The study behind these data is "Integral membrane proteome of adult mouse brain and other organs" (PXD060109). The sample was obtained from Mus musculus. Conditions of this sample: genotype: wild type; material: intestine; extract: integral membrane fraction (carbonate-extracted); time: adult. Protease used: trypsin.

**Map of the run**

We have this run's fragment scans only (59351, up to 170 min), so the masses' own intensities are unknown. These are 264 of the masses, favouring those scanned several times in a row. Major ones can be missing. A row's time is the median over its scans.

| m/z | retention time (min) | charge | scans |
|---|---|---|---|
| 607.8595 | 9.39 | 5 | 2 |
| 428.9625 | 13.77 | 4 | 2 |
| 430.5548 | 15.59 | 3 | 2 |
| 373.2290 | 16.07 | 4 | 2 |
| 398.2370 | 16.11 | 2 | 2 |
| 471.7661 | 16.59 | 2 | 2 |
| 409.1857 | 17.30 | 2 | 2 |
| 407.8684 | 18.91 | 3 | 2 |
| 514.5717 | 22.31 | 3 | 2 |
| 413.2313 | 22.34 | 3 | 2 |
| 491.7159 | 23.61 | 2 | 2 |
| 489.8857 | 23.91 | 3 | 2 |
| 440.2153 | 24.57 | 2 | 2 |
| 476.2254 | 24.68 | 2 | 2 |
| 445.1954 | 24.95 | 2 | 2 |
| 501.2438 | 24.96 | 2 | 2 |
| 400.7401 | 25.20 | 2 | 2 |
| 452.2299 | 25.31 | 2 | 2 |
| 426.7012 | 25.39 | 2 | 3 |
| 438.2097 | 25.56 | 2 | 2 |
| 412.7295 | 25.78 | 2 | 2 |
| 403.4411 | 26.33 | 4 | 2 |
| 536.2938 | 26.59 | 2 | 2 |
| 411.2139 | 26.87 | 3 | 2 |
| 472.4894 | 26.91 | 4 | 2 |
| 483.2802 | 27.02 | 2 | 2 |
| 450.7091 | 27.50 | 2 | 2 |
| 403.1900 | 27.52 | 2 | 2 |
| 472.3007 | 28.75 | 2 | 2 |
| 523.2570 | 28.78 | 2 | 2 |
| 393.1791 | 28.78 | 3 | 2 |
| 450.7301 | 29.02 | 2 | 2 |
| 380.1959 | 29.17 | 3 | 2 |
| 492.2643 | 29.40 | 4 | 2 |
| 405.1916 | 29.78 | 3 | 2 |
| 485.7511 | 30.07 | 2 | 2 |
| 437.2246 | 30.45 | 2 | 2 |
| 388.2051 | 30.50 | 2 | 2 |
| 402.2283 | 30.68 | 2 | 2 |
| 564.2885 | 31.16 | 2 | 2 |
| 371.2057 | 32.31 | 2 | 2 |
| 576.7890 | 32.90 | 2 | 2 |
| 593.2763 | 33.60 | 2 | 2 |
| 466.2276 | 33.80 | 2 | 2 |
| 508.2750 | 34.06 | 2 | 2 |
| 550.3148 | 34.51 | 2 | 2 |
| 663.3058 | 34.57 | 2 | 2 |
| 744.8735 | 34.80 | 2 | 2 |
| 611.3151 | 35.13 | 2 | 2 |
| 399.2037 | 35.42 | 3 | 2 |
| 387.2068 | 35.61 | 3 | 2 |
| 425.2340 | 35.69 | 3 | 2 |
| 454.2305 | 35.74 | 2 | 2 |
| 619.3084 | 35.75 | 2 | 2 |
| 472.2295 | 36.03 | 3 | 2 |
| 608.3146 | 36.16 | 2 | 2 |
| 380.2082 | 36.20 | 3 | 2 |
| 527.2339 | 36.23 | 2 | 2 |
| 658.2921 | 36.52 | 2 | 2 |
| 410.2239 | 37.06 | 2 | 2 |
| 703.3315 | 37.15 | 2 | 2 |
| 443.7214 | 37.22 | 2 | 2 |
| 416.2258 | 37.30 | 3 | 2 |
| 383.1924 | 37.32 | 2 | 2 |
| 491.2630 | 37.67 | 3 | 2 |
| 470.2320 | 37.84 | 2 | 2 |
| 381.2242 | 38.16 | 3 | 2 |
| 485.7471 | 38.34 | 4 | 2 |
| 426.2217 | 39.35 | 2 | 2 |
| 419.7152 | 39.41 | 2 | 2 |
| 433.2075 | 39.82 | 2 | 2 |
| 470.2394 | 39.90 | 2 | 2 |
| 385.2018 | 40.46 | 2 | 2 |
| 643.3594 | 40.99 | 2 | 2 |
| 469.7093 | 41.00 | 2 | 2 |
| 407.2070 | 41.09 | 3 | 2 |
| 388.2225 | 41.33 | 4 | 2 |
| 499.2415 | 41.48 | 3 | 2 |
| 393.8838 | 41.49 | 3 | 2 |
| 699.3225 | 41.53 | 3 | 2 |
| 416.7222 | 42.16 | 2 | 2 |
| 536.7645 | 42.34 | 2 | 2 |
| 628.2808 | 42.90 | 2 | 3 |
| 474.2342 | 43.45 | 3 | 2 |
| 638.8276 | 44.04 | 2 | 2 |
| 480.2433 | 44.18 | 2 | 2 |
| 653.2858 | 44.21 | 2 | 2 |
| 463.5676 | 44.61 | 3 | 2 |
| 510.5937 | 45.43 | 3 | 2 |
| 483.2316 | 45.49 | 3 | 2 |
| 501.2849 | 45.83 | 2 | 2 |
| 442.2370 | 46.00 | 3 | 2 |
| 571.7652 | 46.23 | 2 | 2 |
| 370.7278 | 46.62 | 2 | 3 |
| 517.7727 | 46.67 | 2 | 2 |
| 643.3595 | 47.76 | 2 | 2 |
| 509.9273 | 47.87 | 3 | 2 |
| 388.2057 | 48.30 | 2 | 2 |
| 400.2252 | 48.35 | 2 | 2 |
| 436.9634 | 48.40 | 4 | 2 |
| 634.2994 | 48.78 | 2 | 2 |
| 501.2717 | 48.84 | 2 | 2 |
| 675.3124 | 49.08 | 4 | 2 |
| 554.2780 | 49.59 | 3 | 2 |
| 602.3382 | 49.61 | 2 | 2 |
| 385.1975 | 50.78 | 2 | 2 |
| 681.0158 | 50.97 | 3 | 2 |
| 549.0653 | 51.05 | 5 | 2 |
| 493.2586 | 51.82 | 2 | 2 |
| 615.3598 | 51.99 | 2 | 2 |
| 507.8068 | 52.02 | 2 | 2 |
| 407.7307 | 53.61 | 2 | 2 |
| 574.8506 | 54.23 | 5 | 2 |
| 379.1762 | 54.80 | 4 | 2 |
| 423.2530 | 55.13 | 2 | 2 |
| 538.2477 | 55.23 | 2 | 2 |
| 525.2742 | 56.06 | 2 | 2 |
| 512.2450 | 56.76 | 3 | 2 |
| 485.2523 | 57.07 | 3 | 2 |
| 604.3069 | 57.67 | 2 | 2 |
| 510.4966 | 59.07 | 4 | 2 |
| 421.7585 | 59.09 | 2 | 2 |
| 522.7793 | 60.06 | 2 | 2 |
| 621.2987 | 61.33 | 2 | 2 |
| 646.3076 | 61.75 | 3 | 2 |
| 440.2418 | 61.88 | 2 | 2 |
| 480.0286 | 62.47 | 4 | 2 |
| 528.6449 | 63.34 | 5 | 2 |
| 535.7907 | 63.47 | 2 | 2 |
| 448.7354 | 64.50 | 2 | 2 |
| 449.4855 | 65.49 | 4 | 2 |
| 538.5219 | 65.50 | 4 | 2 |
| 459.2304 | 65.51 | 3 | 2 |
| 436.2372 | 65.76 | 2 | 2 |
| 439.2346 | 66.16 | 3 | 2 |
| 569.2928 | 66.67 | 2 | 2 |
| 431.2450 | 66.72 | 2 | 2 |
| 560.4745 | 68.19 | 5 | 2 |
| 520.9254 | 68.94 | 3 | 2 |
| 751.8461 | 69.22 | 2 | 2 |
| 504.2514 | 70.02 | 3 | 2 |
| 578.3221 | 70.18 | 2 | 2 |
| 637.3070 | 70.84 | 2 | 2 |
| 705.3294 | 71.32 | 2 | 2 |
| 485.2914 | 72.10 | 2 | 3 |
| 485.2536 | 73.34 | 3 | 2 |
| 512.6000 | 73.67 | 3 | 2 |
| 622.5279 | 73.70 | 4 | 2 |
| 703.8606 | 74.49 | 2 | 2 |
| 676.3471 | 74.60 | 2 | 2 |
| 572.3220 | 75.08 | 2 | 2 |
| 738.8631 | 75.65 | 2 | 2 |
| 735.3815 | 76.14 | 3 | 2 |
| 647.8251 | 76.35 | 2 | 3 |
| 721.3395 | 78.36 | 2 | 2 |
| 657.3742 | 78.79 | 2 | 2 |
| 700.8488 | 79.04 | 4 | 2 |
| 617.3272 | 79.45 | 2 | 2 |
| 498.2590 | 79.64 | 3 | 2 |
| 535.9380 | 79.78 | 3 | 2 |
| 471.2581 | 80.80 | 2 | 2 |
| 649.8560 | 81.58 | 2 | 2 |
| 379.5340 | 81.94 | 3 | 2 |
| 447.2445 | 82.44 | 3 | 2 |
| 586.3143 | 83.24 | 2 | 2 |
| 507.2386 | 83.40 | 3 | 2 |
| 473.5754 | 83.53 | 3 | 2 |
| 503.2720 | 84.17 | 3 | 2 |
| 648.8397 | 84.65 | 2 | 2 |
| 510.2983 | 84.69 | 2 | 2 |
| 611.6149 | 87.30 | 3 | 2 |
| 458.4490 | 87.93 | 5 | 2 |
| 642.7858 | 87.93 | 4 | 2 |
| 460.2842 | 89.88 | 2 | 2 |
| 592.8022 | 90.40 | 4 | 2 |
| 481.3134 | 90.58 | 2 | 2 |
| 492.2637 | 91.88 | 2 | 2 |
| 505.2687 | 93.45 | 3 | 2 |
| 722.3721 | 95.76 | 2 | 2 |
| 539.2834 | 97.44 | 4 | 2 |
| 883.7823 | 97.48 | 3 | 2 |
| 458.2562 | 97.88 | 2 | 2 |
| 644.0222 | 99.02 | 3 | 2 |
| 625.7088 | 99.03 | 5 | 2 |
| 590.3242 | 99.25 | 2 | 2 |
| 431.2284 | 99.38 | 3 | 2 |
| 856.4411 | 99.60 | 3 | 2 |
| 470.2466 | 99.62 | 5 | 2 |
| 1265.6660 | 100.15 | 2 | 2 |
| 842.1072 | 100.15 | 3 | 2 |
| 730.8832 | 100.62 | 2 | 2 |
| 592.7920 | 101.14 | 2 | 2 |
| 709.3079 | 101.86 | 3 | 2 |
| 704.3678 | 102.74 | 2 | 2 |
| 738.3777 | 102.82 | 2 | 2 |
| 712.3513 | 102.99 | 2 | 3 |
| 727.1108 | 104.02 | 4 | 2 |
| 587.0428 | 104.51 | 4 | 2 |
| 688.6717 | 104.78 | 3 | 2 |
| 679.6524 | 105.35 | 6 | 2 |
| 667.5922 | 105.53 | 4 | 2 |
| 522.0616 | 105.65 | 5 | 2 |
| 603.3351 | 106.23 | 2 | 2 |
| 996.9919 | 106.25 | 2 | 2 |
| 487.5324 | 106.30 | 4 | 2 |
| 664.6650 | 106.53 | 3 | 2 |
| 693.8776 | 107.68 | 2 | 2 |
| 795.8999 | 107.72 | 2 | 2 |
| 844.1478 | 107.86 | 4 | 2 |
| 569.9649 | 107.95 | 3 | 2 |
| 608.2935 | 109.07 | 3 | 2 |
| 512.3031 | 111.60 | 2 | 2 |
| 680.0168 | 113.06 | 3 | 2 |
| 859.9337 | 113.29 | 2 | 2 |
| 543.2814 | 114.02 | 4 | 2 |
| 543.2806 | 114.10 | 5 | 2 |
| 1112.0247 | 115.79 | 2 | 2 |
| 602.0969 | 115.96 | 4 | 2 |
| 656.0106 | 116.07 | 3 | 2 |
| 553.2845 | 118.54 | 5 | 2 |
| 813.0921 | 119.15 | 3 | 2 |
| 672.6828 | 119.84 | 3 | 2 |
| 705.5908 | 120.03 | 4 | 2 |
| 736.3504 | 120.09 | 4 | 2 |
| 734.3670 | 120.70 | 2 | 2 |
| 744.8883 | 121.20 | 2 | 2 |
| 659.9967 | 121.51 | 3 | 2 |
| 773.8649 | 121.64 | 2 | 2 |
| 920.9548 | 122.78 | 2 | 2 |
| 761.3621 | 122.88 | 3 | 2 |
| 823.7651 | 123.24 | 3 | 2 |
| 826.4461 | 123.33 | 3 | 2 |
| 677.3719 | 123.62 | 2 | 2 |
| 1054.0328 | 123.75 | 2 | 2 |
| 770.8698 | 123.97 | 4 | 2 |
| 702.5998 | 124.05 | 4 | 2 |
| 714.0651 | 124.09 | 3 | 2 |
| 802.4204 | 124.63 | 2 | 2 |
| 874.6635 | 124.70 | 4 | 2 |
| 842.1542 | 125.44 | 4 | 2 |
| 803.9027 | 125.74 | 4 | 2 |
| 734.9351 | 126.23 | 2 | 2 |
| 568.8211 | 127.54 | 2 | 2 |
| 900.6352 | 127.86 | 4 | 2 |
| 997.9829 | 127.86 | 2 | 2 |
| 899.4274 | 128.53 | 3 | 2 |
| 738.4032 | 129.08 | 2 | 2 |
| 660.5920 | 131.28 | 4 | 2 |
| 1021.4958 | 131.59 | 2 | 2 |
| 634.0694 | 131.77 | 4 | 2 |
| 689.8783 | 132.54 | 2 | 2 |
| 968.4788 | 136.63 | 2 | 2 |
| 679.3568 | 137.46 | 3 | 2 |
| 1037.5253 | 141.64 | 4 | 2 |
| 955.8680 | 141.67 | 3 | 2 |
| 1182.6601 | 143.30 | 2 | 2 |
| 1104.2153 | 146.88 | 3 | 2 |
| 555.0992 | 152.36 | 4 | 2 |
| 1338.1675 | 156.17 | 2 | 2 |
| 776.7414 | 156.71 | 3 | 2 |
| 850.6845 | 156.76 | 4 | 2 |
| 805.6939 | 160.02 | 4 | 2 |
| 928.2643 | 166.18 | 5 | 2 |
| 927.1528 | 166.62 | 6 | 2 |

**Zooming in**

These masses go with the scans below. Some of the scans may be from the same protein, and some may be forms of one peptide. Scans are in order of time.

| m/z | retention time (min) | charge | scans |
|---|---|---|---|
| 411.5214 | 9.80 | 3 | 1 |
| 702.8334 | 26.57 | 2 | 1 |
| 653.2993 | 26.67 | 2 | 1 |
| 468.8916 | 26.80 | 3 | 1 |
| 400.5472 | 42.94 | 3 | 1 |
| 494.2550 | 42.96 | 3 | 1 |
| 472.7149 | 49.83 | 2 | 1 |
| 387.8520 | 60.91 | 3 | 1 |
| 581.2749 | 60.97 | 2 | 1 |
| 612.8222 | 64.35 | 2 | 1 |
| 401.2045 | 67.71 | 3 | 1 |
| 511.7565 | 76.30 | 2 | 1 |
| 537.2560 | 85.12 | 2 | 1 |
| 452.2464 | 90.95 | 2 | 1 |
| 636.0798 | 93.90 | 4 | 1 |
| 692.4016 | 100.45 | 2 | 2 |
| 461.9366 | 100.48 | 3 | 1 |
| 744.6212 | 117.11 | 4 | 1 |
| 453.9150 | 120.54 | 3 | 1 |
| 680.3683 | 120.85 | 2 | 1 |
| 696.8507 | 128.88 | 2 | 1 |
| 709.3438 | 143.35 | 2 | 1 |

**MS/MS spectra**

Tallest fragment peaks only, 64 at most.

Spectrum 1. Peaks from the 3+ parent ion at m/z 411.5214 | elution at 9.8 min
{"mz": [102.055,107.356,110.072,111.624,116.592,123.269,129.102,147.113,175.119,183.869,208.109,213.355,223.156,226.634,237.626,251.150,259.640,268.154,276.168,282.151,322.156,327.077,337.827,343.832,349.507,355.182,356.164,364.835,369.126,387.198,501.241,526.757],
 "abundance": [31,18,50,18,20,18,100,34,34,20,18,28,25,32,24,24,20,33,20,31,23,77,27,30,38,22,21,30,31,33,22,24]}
Top candidate: not identified

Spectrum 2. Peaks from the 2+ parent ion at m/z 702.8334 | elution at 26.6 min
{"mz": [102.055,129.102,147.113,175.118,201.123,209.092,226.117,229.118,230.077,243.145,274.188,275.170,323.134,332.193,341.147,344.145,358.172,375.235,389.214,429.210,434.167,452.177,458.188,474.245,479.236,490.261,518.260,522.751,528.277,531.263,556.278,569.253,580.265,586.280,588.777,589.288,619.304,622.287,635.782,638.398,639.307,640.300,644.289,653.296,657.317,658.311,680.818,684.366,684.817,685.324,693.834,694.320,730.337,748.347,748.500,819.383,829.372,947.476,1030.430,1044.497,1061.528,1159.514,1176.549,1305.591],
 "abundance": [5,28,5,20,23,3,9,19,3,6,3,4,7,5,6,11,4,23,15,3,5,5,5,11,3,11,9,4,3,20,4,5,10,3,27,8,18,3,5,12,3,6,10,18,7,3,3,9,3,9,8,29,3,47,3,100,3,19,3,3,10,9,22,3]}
Top candidate: VEDNKAEEDTVR (very strong)
Source protein: Butyrophilin-like 6 (Btnl6, A2CG22)
Labelled peaks:
102.055: imm. E
175.118: y1
201.123: a2
229.118: b2
230.077: int. DN
243.145: int. NK
274.188: y2
344.145: b3
358.172: int. DNK
375.235: y3
429.210: int. DNKA
458.188: b4
474.245: y8^2+
490.261: y4
522.751: y9-17^2+
531.263: y9^2+
569.253: b5-17
580.265: y10-17^2+
586.280: b5
588.777: y10^2+
619.304: y5
639.307: b6-18
640.300: b6-17
644.289: y11-18^2+
653.296: y11^2+
657.317: b6
693.834: precursor-18^2+
694.320: precursor-17^2+
730.337: y6-18
748.347: y6
819.383: y7
947.476: y8
1030.430: b9
1044.497: y9-17
1061.528: y9
1159.514: y10-17
1176.549: y10
1305.591: y11

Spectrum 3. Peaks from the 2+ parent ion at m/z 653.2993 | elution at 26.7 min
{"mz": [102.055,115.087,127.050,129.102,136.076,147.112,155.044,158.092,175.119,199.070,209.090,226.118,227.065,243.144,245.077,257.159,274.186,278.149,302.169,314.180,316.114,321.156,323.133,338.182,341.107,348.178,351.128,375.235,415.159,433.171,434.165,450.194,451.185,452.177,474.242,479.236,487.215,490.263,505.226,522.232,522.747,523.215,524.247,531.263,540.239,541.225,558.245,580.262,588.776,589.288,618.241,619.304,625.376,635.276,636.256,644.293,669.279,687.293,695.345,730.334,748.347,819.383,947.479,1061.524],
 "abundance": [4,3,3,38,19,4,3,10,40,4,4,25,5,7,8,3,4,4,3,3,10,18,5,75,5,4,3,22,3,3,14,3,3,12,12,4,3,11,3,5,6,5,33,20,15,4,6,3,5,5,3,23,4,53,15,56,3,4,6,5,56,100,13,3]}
Relative to scan 2, the neutral mass is about 99.07 Da lighter. Shared peaks include that scan's y5, y6, y7, y8, y8^2+, y9, y9^2+ and y10^2+. Moved by the same mass: scan 2's b3 to 245.077 (b2 here), b5 to 487.215 (b4 here).
Top candidate: EDNKAEEDTVR (very strong)
Source protein: Butyrophilin-like 6 (Btnl6, A2CG22)
Labelled peaks:
102.055: a1
158.092: y1-17
175.119: y1
227.065: b2-18
243.144: int. NK
245.077: b2
257.159: y2-17
274.186: y2
314.180: int. NKA
341.107: b3-18
375.235: y3
474.242: y8^2+
487.215: b4
490.263: y4
522.747: y9-17^2+
531.263: y9^2+
540.239: b5-18
541.225: b5-17
580.262: y10-17^2+
588.776: y10^2+
619.304: y5
644.293: precursor-18^2+
669.279: b6-18
687.293: b6
730.334: y6-18
748.347: y6
819.383: y7
947.479: y8
1061.524: y9

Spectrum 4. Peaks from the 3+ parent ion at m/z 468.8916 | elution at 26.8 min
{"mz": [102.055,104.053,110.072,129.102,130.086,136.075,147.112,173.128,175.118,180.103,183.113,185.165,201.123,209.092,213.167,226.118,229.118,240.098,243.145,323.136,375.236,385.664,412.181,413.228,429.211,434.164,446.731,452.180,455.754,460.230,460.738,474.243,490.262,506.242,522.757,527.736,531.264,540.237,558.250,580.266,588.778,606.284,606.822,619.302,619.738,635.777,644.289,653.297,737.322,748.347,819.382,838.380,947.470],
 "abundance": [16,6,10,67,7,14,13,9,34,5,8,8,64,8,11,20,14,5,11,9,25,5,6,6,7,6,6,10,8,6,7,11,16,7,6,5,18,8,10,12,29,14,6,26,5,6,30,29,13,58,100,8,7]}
Same neutral mass as scan 2, at another charge and at about the same time. The peaks in common include scan 2's y5, y6, y7, y8, y8^2+, y9^2+, y10^2+ and y11^2+.
Top candidate: VEDNKAEEDTVR (very strong)
Source protein: Butyrophilin-like 6 (Btnl6, A2CG22)
Labelled peaks:
102.055: imm. E
175.118: y1
201.123: a2
229.118: b2
243.145: int. NK
375.236: y3
429.211: int. DNKA
474.243: y8^2+
490.262: y4
531.264: y9^2+
580.266: y10-17^2+
588.778: y10^2+
619.302: y5
644.289: y11-18^2+
653.297: y11^2+
748.347: y6
819.382: y7
947.470: y8

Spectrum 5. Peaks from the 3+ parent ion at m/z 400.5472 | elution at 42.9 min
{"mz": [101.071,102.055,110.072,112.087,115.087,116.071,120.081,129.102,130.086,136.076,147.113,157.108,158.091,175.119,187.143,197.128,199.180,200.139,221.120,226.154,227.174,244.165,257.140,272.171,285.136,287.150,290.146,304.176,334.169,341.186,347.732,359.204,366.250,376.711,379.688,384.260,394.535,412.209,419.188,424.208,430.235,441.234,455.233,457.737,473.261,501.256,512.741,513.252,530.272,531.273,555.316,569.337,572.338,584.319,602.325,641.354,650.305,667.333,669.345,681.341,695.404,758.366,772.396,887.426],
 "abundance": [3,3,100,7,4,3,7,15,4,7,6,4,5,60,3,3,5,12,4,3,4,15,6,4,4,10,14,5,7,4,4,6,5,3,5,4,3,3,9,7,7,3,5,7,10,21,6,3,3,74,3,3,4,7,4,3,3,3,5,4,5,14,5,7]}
Top candidate: RWSAPATASPR (very strong)
Source protein: Transmembrane protein 238 (Tmem238, A9JSM3)
Labelled peaks:
112.087: imm. R-17
157.108: y1-18
158.091: y1-17
175.119: y1
257.140: y5-18^2+
272.171: y2
341.186: y7-18^2+
359.204: y3
412.209: b3-18
430.235: y4
473.261: a4
501.256: b4
584.319: y6-18
602.325: y6
641.354: a6
669.345: b6
Likely also present: HFRPELEDR [z=3] - b2 285.136, y2 290.146, y3 419.188, b3 441.234, b5 667.333, y6 758.366

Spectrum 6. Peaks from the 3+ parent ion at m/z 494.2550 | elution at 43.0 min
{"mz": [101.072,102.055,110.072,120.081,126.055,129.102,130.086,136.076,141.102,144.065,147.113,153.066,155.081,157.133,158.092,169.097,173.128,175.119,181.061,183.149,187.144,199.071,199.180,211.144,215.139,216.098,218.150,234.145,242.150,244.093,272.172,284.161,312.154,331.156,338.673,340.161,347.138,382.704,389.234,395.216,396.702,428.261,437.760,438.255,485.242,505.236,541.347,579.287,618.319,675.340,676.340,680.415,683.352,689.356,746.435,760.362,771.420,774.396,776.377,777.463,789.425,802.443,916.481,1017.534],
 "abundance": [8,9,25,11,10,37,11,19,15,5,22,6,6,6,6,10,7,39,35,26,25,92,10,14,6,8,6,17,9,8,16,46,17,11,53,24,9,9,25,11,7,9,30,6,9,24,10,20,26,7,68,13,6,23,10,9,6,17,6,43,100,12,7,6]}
Top candidate: PASAHTNLAISQDR (very strong)
Source protein: Butyrophilin-like 6 (Btnl6, A2CG22)
Labelled peaks:
101.072: imm. Q
110.072: imm. H
141.102: a2
158.092: y1-17
169.097: b2
175.119: y1
331.156: b7-18^2+
340.161: b7^2+
396.702: b8^2+
505.236: y4
618.319: y5
683.352: y13-18^2+
689.356: y6
802.443: y7
916.481: y8
1017.534: y9

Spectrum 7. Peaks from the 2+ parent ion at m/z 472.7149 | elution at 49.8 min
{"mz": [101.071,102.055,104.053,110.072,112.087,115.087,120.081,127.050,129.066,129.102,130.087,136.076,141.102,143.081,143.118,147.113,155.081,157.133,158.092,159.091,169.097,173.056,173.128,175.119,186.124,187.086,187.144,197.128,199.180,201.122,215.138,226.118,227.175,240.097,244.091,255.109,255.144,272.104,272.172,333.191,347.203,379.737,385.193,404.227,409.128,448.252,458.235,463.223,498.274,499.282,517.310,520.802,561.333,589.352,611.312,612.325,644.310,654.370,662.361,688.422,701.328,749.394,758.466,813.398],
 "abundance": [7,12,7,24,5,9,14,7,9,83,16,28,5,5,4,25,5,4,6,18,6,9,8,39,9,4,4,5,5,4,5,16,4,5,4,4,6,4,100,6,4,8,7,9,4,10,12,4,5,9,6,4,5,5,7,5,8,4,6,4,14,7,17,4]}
Top candidate: GDAGWADPR (very strong)
Source protein: Inhibitor of nuclear factor kappa-B kinase-interacting protein (Ikbip, Q9DBZ1)
Labelled peaks:
112.087: imm. R-17
158.092: y1-17
159.091: imm. W
173.056: b2
175.119: y1
244.091: b3
255.144: y2-17
272.172: y2
458.235: y4
644.310: y5
701.328: y6

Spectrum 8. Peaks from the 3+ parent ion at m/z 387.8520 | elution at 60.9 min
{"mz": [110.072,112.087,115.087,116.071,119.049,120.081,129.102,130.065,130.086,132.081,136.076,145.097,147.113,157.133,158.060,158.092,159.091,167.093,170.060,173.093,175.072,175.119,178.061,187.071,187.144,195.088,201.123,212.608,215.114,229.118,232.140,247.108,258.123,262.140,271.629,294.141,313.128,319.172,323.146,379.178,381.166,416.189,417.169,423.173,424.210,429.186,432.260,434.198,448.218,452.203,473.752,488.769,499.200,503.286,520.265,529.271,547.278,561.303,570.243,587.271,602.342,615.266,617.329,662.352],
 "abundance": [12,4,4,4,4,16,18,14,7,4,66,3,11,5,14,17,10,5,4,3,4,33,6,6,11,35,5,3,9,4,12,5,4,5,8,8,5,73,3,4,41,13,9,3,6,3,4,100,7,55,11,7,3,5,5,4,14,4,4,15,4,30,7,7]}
Top candidate: GHWAYIDSGR (very strong)
Source protein: Butyrophilin-like 6 (Btnl6, A2CG22)
Labelled peaks:
110.072: imm. H
112.087: imm. R-17
136.076: imm. Y
158.092: y1-17
159.091: imm. W
167.093: a2
175.119: y1
195.088: b2
201.123: int. ID-28
215.114: y2-17
229.118: int. ID
232.140: y2
258.123: int. WA
319.172: y3
381.166: b3
416.189: y4-18
417.169: y4-17
424.210: a4
434.198: y4
452.203: b4
529.271: y5-18
547.278: y5
587.271: a5
615.266: b5

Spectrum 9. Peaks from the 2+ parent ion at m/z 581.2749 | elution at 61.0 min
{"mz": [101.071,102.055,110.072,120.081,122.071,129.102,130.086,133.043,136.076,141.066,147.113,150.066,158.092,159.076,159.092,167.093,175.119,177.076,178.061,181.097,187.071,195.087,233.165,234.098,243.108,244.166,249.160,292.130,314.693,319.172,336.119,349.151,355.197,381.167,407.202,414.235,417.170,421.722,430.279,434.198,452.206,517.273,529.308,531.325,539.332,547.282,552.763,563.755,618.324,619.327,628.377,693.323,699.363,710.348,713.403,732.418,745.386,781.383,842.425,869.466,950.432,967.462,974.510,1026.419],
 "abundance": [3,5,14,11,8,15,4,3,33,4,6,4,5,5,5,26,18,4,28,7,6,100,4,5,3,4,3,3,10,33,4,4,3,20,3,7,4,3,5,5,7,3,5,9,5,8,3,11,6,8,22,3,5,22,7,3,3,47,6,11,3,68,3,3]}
Same neutral mass as scan 8, at another charge and at about the same time. Shared peaks include scan 8's b2, b3, b4, y1, y3, y4 and y5.
Top candidate: GHWAYIDSGR (very strong)
Source protein: Butyrophilin-like 6 (Btnl6, A2CG22)
Labelled peaks:
110.072: imm. H
136.076: imm. Y
158.092: y1-17
159.092: imm. W
167.093: a2
175.119: y1
177.076: b2-18
195.087: b2
319.172: y3
381.167: b3
417.170: y4-17
434.198: y4
452.206: b4
547.282: y5
552.763: y9^2+
693.323: y6-17
710.348: y6
781.383: y7
950.432: y8-17
967.462: y8

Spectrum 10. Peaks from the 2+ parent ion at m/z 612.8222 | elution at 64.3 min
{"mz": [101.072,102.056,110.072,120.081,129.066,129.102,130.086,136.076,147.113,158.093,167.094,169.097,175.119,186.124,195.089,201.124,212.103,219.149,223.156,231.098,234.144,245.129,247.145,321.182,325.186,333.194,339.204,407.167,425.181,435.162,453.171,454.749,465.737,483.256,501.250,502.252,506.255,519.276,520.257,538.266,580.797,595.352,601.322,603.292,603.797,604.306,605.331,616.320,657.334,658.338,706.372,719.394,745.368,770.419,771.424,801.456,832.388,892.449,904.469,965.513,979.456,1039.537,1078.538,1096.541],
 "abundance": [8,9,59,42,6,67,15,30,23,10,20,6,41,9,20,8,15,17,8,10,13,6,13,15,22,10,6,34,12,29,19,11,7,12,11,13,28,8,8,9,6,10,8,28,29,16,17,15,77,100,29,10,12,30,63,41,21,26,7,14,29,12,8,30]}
Top candidate: KGFWTVGQSSK (very strong)
Source protein: Butyrophilin-like 6 (Btnl6, A2CG22)
Labelled peaks:
101.072: imm. Q
120.081: imm. F
129.102: y1-18
130.086: y1-17
147.113: y1
169.097: b2-17
186.124: b2
234.144: y2
321.182: y3
333.194: b3
502.252: b4-17
506.255: y5
519.276: b4
520.257: y9^2+
603.292: b5-17
604.306: precursor-17^2+
605.331: y6
706.372: y7
719.394: b6
892.449: y8
904.469: b8
1039.537: y9
1078.538: b10
1096.541: y10

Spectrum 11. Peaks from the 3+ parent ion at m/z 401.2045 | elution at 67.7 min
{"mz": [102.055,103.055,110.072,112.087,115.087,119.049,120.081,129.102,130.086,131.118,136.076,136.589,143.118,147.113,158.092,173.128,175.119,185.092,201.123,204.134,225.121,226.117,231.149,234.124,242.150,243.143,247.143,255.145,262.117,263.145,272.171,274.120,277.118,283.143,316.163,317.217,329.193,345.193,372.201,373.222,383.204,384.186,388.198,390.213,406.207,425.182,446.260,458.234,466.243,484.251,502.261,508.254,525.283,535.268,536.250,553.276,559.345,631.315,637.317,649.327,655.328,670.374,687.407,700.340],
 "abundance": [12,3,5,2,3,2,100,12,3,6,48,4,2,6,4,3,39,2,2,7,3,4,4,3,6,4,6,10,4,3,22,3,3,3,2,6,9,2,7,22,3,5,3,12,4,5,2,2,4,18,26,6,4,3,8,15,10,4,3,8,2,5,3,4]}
Top candidate: KNFYFETPR (very strong)
Source protein: Butyrophilin-like 6 (Btnl6, A2CG22)
Labelled peaks:
102.055: imm. E
112.087: imm. R-17
120.081: imm. F
136.076: imm. Y
136.589: y2^2+
158.092: y1-17
175.119: y1
226.117: b2-17
234.124: int. NF-28
243.143: b2
255.145: y2-17
262.117: int. NF
272.171: y2
277.118: int. FE
316.163: y5-18^2+
372.201: b3-18
373.222: y3
390.213: b3
425.182: int. NFY
484.251: y4-18
502.261: y4
525.283: a4
535.268: b4-18
536.250: b4-17
553.276: b4
631.315: y5-18
649.327: y5
700.340: b5

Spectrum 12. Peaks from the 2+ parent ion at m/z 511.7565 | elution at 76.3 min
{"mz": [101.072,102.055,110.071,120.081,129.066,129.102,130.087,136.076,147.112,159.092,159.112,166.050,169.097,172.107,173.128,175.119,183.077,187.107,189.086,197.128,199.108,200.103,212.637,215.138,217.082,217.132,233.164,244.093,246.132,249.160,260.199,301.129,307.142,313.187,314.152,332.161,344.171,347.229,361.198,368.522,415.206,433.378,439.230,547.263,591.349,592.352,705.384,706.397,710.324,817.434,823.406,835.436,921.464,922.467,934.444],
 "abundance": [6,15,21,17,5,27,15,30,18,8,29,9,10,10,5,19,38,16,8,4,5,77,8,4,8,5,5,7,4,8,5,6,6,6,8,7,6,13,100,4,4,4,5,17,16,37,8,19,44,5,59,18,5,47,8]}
Top candidate: AQLYADWR (very strong)
Source protein: Butyrophilin-like 6 (Btnl6, A2CG22)
Labelled peaks:
101.072: imm. Q
136.076: imm. Y
159.092: imm. W
172.107: a2
175.119: y1
183.077: b2-17
200.103: b2
313.187: b3
344.171: y2-17
361.198: y2
547.263: y4
710.324: y5
823.406: y6
934.444: y7-17

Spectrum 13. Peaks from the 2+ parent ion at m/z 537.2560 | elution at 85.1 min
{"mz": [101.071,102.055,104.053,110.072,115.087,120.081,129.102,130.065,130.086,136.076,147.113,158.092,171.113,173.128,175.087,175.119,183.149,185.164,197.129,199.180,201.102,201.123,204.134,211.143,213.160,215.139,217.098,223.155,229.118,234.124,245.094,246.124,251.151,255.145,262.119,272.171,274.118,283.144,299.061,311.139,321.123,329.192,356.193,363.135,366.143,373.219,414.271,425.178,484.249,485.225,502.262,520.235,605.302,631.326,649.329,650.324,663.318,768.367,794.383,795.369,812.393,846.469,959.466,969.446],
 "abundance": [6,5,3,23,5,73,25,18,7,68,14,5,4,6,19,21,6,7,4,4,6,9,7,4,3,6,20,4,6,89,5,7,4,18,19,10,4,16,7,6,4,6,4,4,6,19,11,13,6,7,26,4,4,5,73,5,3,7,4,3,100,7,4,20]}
Relative to scan 11, the neutral mass is about 128.09 Da lighter. The peaks in common include that scan's y1, y2, y3, y4 and y5. Moved by the same mass: that scan's b3 to 262.119 (b2 here), b4 to 425.178 (b3 here).
Top candidate: NFYFETPR (very strong)
Source protein: Butyrophilin-like 6 (Btnl6, A2CG22)
Labelled peaks:
102.055: imm. E
120.081: imm. F
136.076: imm. Y
158.092: y1-17
175.119: y1
234.124: a2
245.094: b2-17
255.145: y2-17
262.119: b2
272.171: y2
283.144: int. FY-28
311.139: int. FY
356.193: y3-17
373.219: y3
425.178: b3
484.249: y4-18
502.262: y4
649.329: y5
794.383: y6-18
795.369: y6-17
812.393: y6
959.466: y7

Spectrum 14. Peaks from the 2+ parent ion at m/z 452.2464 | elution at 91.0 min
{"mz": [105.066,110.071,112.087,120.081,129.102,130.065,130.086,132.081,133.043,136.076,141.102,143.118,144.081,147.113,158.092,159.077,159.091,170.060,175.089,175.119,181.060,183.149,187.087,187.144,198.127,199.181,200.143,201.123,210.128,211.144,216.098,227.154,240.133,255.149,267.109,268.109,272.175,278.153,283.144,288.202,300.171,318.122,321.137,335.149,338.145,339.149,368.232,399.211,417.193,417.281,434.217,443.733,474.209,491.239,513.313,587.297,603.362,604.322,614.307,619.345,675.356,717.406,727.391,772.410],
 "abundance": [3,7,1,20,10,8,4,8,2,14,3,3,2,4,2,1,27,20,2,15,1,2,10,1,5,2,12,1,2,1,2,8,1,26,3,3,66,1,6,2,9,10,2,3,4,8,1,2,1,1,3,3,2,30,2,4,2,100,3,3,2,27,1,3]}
Top candidate: WILGVC(+57.02)R (very strong)
Source protein: Butyrophilin-like 6 (Btnl6, A2CG22)
Labelled peaks:
112.087: imm. R-17
133.043: imm. C(cam)
158.092: y1-17
159.091: imm. W
175.119: y1
272.175: a2
300.171: b2
318.122: y2-17
335.149: y2
417.193: y3-17
434.217: y3
443.733: precursor-17^2+
474.209: y4-17
491.239: y4
587.297: y5-17
604.322: y5
717.406: y6

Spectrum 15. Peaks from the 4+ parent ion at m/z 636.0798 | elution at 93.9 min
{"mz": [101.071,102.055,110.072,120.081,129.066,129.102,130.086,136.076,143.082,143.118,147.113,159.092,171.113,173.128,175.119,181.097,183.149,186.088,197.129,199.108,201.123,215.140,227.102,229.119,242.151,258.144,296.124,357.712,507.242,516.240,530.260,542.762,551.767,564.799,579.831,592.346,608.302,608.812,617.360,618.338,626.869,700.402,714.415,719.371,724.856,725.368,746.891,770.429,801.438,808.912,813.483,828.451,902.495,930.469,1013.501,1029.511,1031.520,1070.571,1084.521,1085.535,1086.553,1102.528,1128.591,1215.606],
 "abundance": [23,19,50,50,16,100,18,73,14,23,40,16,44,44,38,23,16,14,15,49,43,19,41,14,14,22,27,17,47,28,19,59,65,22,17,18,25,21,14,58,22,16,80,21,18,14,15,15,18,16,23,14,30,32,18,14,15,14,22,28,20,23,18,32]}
Top candidate: ADQHHLDLTALPTPESTPTLQQK (strong)
Source protein: Semaphorin-6A (Sema6a, O35464)
Labelled peaks:
101.071: imm. Q
102.055: imm. E
110.072: imm. H
129.102: y1-18
130.086: y1-17
147.113: y1
258.144: y2-17
357.712: y6^2+
507.242: b9-18^2+
542.762: b10-18^2+
551.767: b10^2+
564.799: y10^2+
617.360: y5
714.415: y6
902.495: y8
1013.501: b19^2+
1084.521: b10-18
1102.528: b10
1128.591: y10
1215.606: b11

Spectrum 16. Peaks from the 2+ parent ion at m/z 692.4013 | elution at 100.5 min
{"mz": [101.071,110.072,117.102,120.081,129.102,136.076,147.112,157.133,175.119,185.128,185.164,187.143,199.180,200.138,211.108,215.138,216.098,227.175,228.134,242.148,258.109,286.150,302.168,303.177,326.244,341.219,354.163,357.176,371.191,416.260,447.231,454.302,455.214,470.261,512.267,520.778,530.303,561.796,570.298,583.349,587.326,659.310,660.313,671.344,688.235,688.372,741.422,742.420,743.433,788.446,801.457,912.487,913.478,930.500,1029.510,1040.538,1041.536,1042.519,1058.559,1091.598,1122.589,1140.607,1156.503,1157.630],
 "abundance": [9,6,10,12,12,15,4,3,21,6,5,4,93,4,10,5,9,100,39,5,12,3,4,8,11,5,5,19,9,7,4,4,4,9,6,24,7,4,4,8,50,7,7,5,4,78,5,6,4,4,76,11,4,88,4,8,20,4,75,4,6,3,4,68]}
Top candidate: LIVQELTGNLQR (very strong)
Source protein: Butyrophilin-like 6 (Btnl6, A2CG22)
Labelled peaks:
101.071: imm. Q
175.119: y1
187.143: int. LT-28
199.180: a2
200.138: int. VQ-28
215.138: int. LT
227.175: b2
228.134: int. VQ
242.148: int. LQ
258.109: int. QE
286.150: y2-17
303.177: y2
326.244: b3
341.219: int. IVQ
357.176: int. VQE
371.191: int. QEL
416.260: y3
454.302: b4
470.261: int. IVQE
520.778: y9-18^2+
530.303: y4
570.298: y5-17
583.349: b5
587.326: y5
671.344: y6-17
688.372: y6
801.457: y7
912.487: y8-18
913.478: y8-17
930.500: y8
1041.536: y9-17
1058.559: y9
1140.607: y10-17
1157.630: y10

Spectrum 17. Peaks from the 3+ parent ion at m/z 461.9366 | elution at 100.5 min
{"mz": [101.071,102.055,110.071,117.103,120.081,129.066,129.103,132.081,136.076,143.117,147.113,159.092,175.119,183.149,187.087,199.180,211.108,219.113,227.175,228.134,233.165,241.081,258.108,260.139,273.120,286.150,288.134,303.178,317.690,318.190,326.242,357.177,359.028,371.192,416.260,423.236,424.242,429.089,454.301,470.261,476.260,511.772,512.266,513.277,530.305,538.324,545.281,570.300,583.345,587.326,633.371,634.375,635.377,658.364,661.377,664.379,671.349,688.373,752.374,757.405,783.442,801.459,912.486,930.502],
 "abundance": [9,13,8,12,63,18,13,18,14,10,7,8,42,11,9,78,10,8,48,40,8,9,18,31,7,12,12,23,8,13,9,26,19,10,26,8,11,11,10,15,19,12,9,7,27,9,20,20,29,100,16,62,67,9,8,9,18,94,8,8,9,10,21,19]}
Same neutral mass as scan 16, in a different charge state and at about the same time. Shared peaks include that scan's y1, y2, y3, y4, y5, y6, y7 and y8.
Top candidate: LIVQELTGNLQR (very strong)
Source protein: Butyrophilin-like 6 (Btnl6, A2CG22)
Labelled peaks:
101.071: imm. Q
102.055: imm. E
175.119: y1
199.180: a2
227.175: b2
228.134: int. VQ
258.108: int. QE
273.120: int. TGN
286.150: y2-17
303.178: y2
326.242: b3
357.177: int. VQE
371.192: int. QEL
416.260: y3
424.242: y11^3+
454.301: b4
470.261: int. IVQE
513.277: y4-17
530.305: y4
570.300: y5-17
583.345: b5
587.326: y5
671.349: y6-17
688.373: y6
783.442: y7-18
801.459: y7
912.486: y8-18
930.502: y8

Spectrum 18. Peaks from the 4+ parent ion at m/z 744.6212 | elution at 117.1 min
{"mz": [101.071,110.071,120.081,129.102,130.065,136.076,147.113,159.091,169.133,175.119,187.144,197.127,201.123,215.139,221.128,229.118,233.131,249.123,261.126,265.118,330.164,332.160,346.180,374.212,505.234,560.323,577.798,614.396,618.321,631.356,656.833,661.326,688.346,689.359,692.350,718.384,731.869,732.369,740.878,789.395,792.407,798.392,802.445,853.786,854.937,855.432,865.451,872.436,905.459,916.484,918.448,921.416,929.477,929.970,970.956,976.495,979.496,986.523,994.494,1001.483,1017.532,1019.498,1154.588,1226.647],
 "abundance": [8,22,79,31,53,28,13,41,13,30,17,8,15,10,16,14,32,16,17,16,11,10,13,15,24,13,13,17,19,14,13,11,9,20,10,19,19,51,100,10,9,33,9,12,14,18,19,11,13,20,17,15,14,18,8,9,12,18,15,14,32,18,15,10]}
Compared with scan 6, this peptide measures about 1494.71 Da heavier. Recurring here: that scan's y1, y4, y5, y6, y7, y8 and y9.
Top candidate: KEQFQAWTFTLDPASAHTNLAISQDR (very strong)
Source protein: Butyrophilin-like 6 (Btnl6, A2CG22)
Labelled peaks:
101.071: imm. Q
110.071: imm. H
120.081: imm. F
159.091: imm. W
175.119: y1
187.144: int. TL-28
197.127: int. TL-18
201.123: int. IS
215.139: int. TL
221.128: int. TF-28
229.118: int. LD
249.123: int. TF
330.164: int. TLD
505.234: y4
577.798: y10^2+
618.321: y5
656.833: y12^2+
661.326: b5
689.359: y6
692.350: y13^2+
731.869: y14-18^2+
732.369: b6
740.878: y14^2+
789.395: y15-18^2+
798.392: y15^2+
802.445: y7
854.937: y16^2+
855.432: y16^2+ 13C
905.459: y17^2+
916.484: y8
918.448: b7
1001.483: b8-18
1017.532: y9
1019.498: b8
1154.588: y10

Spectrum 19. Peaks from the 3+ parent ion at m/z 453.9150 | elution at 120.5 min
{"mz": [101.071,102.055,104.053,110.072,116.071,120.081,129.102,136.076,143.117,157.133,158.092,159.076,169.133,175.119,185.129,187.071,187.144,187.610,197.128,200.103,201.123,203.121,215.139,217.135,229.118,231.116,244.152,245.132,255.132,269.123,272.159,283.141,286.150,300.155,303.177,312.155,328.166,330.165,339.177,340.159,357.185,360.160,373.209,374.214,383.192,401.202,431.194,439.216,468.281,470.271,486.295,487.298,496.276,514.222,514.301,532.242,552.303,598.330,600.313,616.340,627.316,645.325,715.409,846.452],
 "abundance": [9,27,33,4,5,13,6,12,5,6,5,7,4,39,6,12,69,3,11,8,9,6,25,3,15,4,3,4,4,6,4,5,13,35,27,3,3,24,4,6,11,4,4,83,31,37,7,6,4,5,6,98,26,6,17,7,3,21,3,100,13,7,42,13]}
Top candidate: TIDALMVELAQR (very strong)
Source protein: Butyrophilin-like 6 (Btnl6, A2CG22)
Labelled peaks:
101.071: imm. Q
102.055: imm. E
104.053: imm. M
157.133: int. AL-28
158.092: y1-17
159.076: int. DA-28
175.119: y1
185.129: int. AL
187.071: int. DA
187.144: a2
187.610: y3^2+
197.128: b2-18
200.103: int. AQ
201.123: int. ID-28
203.121: int. MV-28
215.139: b2
217.135: int. LM-28
229.118: int. ID
231.116: int. MV
244.152: y4^2+
245.132: int. LM
286.150: y2-17
300.155: int. IDA
303.177: y2
312.155: b3-18
330.165: b3
357.185: y3-17
360.160: int. MVE
373.209: a4
374.214: y3
383.192: b4-18
401.202: b4
431.194: int. DALM
470.271: y4-17
487.298: y4
496.276: b5-18
598.330: y5-18
616.340: y5
627.316: b6-18
645.325: b6
715.409: y6
846.452: y7

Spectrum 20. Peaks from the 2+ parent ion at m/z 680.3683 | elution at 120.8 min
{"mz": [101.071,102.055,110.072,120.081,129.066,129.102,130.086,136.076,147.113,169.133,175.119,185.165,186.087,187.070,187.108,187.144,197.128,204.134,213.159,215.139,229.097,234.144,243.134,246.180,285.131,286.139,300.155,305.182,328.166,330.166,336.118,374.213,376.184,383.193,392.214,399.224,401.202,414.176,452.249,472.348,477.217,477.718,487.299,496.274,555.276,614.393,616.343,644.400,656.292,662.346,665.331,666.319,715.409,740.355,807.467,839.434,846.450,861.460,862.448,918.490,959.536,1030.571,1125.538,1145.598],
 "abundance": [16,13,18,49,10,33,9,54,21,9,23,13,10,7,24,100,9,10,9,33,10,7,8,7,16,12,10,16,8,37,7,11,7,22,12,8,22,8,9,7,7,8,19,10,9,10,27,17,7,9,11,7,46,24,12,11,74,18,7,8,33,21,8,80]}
The same neutral mass as scan 19, at another charge and at about the same time. Shared peaks include that scan's b3, b4, y1, y3, y4, y5, y6 and y7.
Top candidate: TIDALMVELAQR (very strong)
Source protein: Butyrophilin-like 6 (Btnl6, A2CG22)
Labelled peaks:
101.071: imm. Q
102.055: imm. E
175.119: y1
187.070: int. DA
187.144: a2
197.128: b2-18
215.139: b2
243.134: int. EL
300.155: int. IDA
330.166: b3
374.213: y3
383.193: b4-18
401.202: b4
487.299: y4
496.274: b5-18
616.343: y5
715.409: y6
846.450: y7
959.536: y8
1030.571: y9
1145.598: y10
Likely also present: FHEFHSPALEDADFDNKPMVLLVGQYSTGK [z=5] - y1 147.113, y2 204.134, y3 305.182, y4 392.214, b3 414.176, y5 555.276, y7 740.355

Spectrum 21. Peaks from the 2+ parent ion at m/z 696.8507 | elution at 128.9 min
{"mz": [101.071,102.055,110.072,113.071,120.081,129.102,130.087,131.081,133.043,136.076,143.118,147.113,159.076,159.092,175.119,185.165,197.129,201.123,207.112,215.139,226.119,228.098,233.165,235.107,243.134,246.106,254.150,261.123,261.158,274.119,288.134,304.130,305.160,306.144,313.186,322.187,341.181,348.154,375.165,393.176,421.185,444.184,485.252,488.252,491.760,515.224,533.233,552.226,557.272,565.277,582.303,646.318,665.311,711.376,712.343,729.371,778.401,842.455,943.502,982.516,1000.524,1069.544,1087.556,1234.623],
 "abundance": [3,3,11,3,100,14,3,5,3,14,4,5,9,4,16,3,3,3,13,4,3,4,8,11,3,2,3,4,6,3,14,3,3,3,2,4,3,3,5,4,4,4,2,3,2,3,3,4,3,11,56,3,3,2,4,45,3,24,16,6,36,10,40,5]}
Top candidate: ASFSGTLFPYFR (very strong)
Source protein: Butyrophilin-like 6 (Btnl6, A2CG22)
Labelled peaks:
120.081: imm. F
131.081: a2
136.076: imm. Y
159.076: b2
175.119: y1
197.129: int. TL-18
207.112: int. SF-28
215.139: int. TL
228.098: int. SGT-18
233.165: int. LF-28
235.107: int. SF
246.106: int. SGT
261.123: int. PY
261.158: int. LF
288.134: b3-18
305.160: y2-17
306.144: b3
322.187: y2
375.165: b4-18
393.176: b4
485.252: y3
491.760: y8-18^2+
533.233: b6-18
565.277: y4-17
582.303: y4
646.318: b7-18
712.343: y5-17
729.371: y5
842.455: y6
943.502: y7
982.516: y8-18
1000.524: y8
1069.544: y9-18
1087.556: y9
1234.623: y10

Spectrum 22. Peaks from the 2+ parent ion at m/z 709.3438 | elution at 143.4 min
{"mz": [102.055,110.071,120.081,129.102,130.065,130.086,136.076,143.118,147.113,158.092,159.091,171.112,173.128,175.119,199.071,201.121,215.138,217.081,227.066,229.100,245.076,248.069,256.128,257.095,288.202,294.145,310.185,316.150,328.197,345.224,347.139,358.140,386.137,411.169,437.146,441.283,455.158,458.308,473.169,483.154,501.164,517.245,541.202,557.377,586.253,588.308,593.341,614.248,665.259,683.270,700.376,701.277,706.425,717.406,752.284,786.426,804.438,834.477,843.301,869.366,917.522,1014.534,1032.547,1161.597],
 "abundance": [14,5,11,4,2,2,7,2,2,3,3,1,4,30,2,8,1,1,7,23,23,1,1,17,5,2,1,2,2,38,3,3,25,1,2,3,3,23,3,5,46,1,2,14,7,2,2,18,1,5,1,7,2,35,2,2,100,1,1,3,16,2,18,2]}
Top candidate: C(+39.99)LEDLSC(+57.02)VLGIR (moderate)
Source protein: Butyrophilin-like 6 (Btnl6, A2CG22), if the peptide is right
Labelled peaks:
102.055: imm. E
143.118: int. LG-28
158.092: y1-17
171.112: int. LG
173.128: int. LS-28
175.119: y1
201.121: int. LS
217.081: int. ED-28
227.066: int. ED-18
229.100: a2
245.076: int. ED
248.069: int. SC(+57.02)
257.095: b2
288.202: y2
316.150: int. DLS
328.197: y3-17
345.224: y3
347.139: int. SC(+57.02)V
358.140: a3
386.137: b3
441.283: y4-17
458.308: y4
473.169: a4
483.154: b4-18
501.164: b4
557.377: y5
586.253: a5
614.248: b5
683.270: b6-18
700.376: y6-17
701.277: b6
717.406: y6
786.426: y7-18
804.438: y7
843.301: b7-18
917.522: y8
1014.534: y9-18
1032.547: y9
1161.597: y10

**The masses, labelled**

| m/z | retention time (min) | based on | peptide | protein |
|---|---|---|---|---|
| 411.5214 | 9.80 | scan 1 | no label | - |
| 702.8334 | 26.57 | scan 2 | VEDNKAEEDTVR | Btnl6 |
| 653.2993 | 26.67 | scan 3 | EDNKAEEDTVR | Btnl6 |
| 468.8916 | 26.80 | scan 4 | VEDNKAEEDTVR | Btnl6 |
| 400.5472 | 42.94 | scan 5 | RWSAPATASPR | Tmem238 |
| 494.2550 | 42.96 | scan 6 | PASAHTNLAISQDR | Btnl6 |
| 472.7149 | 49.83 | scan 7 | GDAGWADPR | Ikbip |
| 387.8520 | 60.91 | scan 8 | GHWAYIDSGR | Btnl6 |
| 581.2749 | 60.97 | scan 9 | GHWAYIDSGR | Btnl6 |
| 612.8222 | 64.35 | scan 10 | KGFWTVGQSSK | Btnl6 |
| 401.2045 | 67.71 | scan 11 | KNFYFETPR | Btnl6 |
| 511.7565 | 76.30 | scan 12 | AQLYADWR | Btnl6 |
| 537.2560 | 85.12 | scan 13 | NFYFETPR | Btnl6 |
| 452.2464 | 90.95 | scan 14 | WILGVC(+57.02)R | Btnl6 |
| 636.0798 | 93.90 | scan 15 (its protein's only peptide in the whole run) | ADQHHLDLTALPTPESTPTLQQK | Sema6a (rests on one peptide) |
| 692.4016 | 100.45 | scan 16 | LIVQELTGNLQR | Btnl6 |
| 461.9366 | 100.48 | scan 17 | LIVQELTGNLQR | Btnl6 |
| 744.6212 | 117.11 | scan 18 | KEQFQAWTFTLDPASAHTNLAISQDR | Btnl6 |
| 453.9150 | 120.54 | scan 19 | TIDALMVELAQR | Btnl6 |
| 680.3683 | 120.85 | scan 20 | TIDALMVELAQR | Btnl6 |
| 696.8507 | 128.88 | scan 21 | ASFSGTLFPYFR | Btnl6 |
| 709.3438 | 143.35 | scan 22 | C(+39.99)LEDLSC(+57.02)VLGIR (uncertain) | Btnl6, if the peptide is right |

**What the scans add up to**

- Scans 2, 3, 4, 6, 8, 9, 10, 11, 12, 13, 14, 16, 17, 18, 19, 20 and 21: 13 peptides of Butyrophilin-like 6 (Btnl6, A2CG22). These scans cover residues 279-314, 325-358, 401-407, 413-442 and 482-493 of its 539 residues. Scan 22 may belong here too.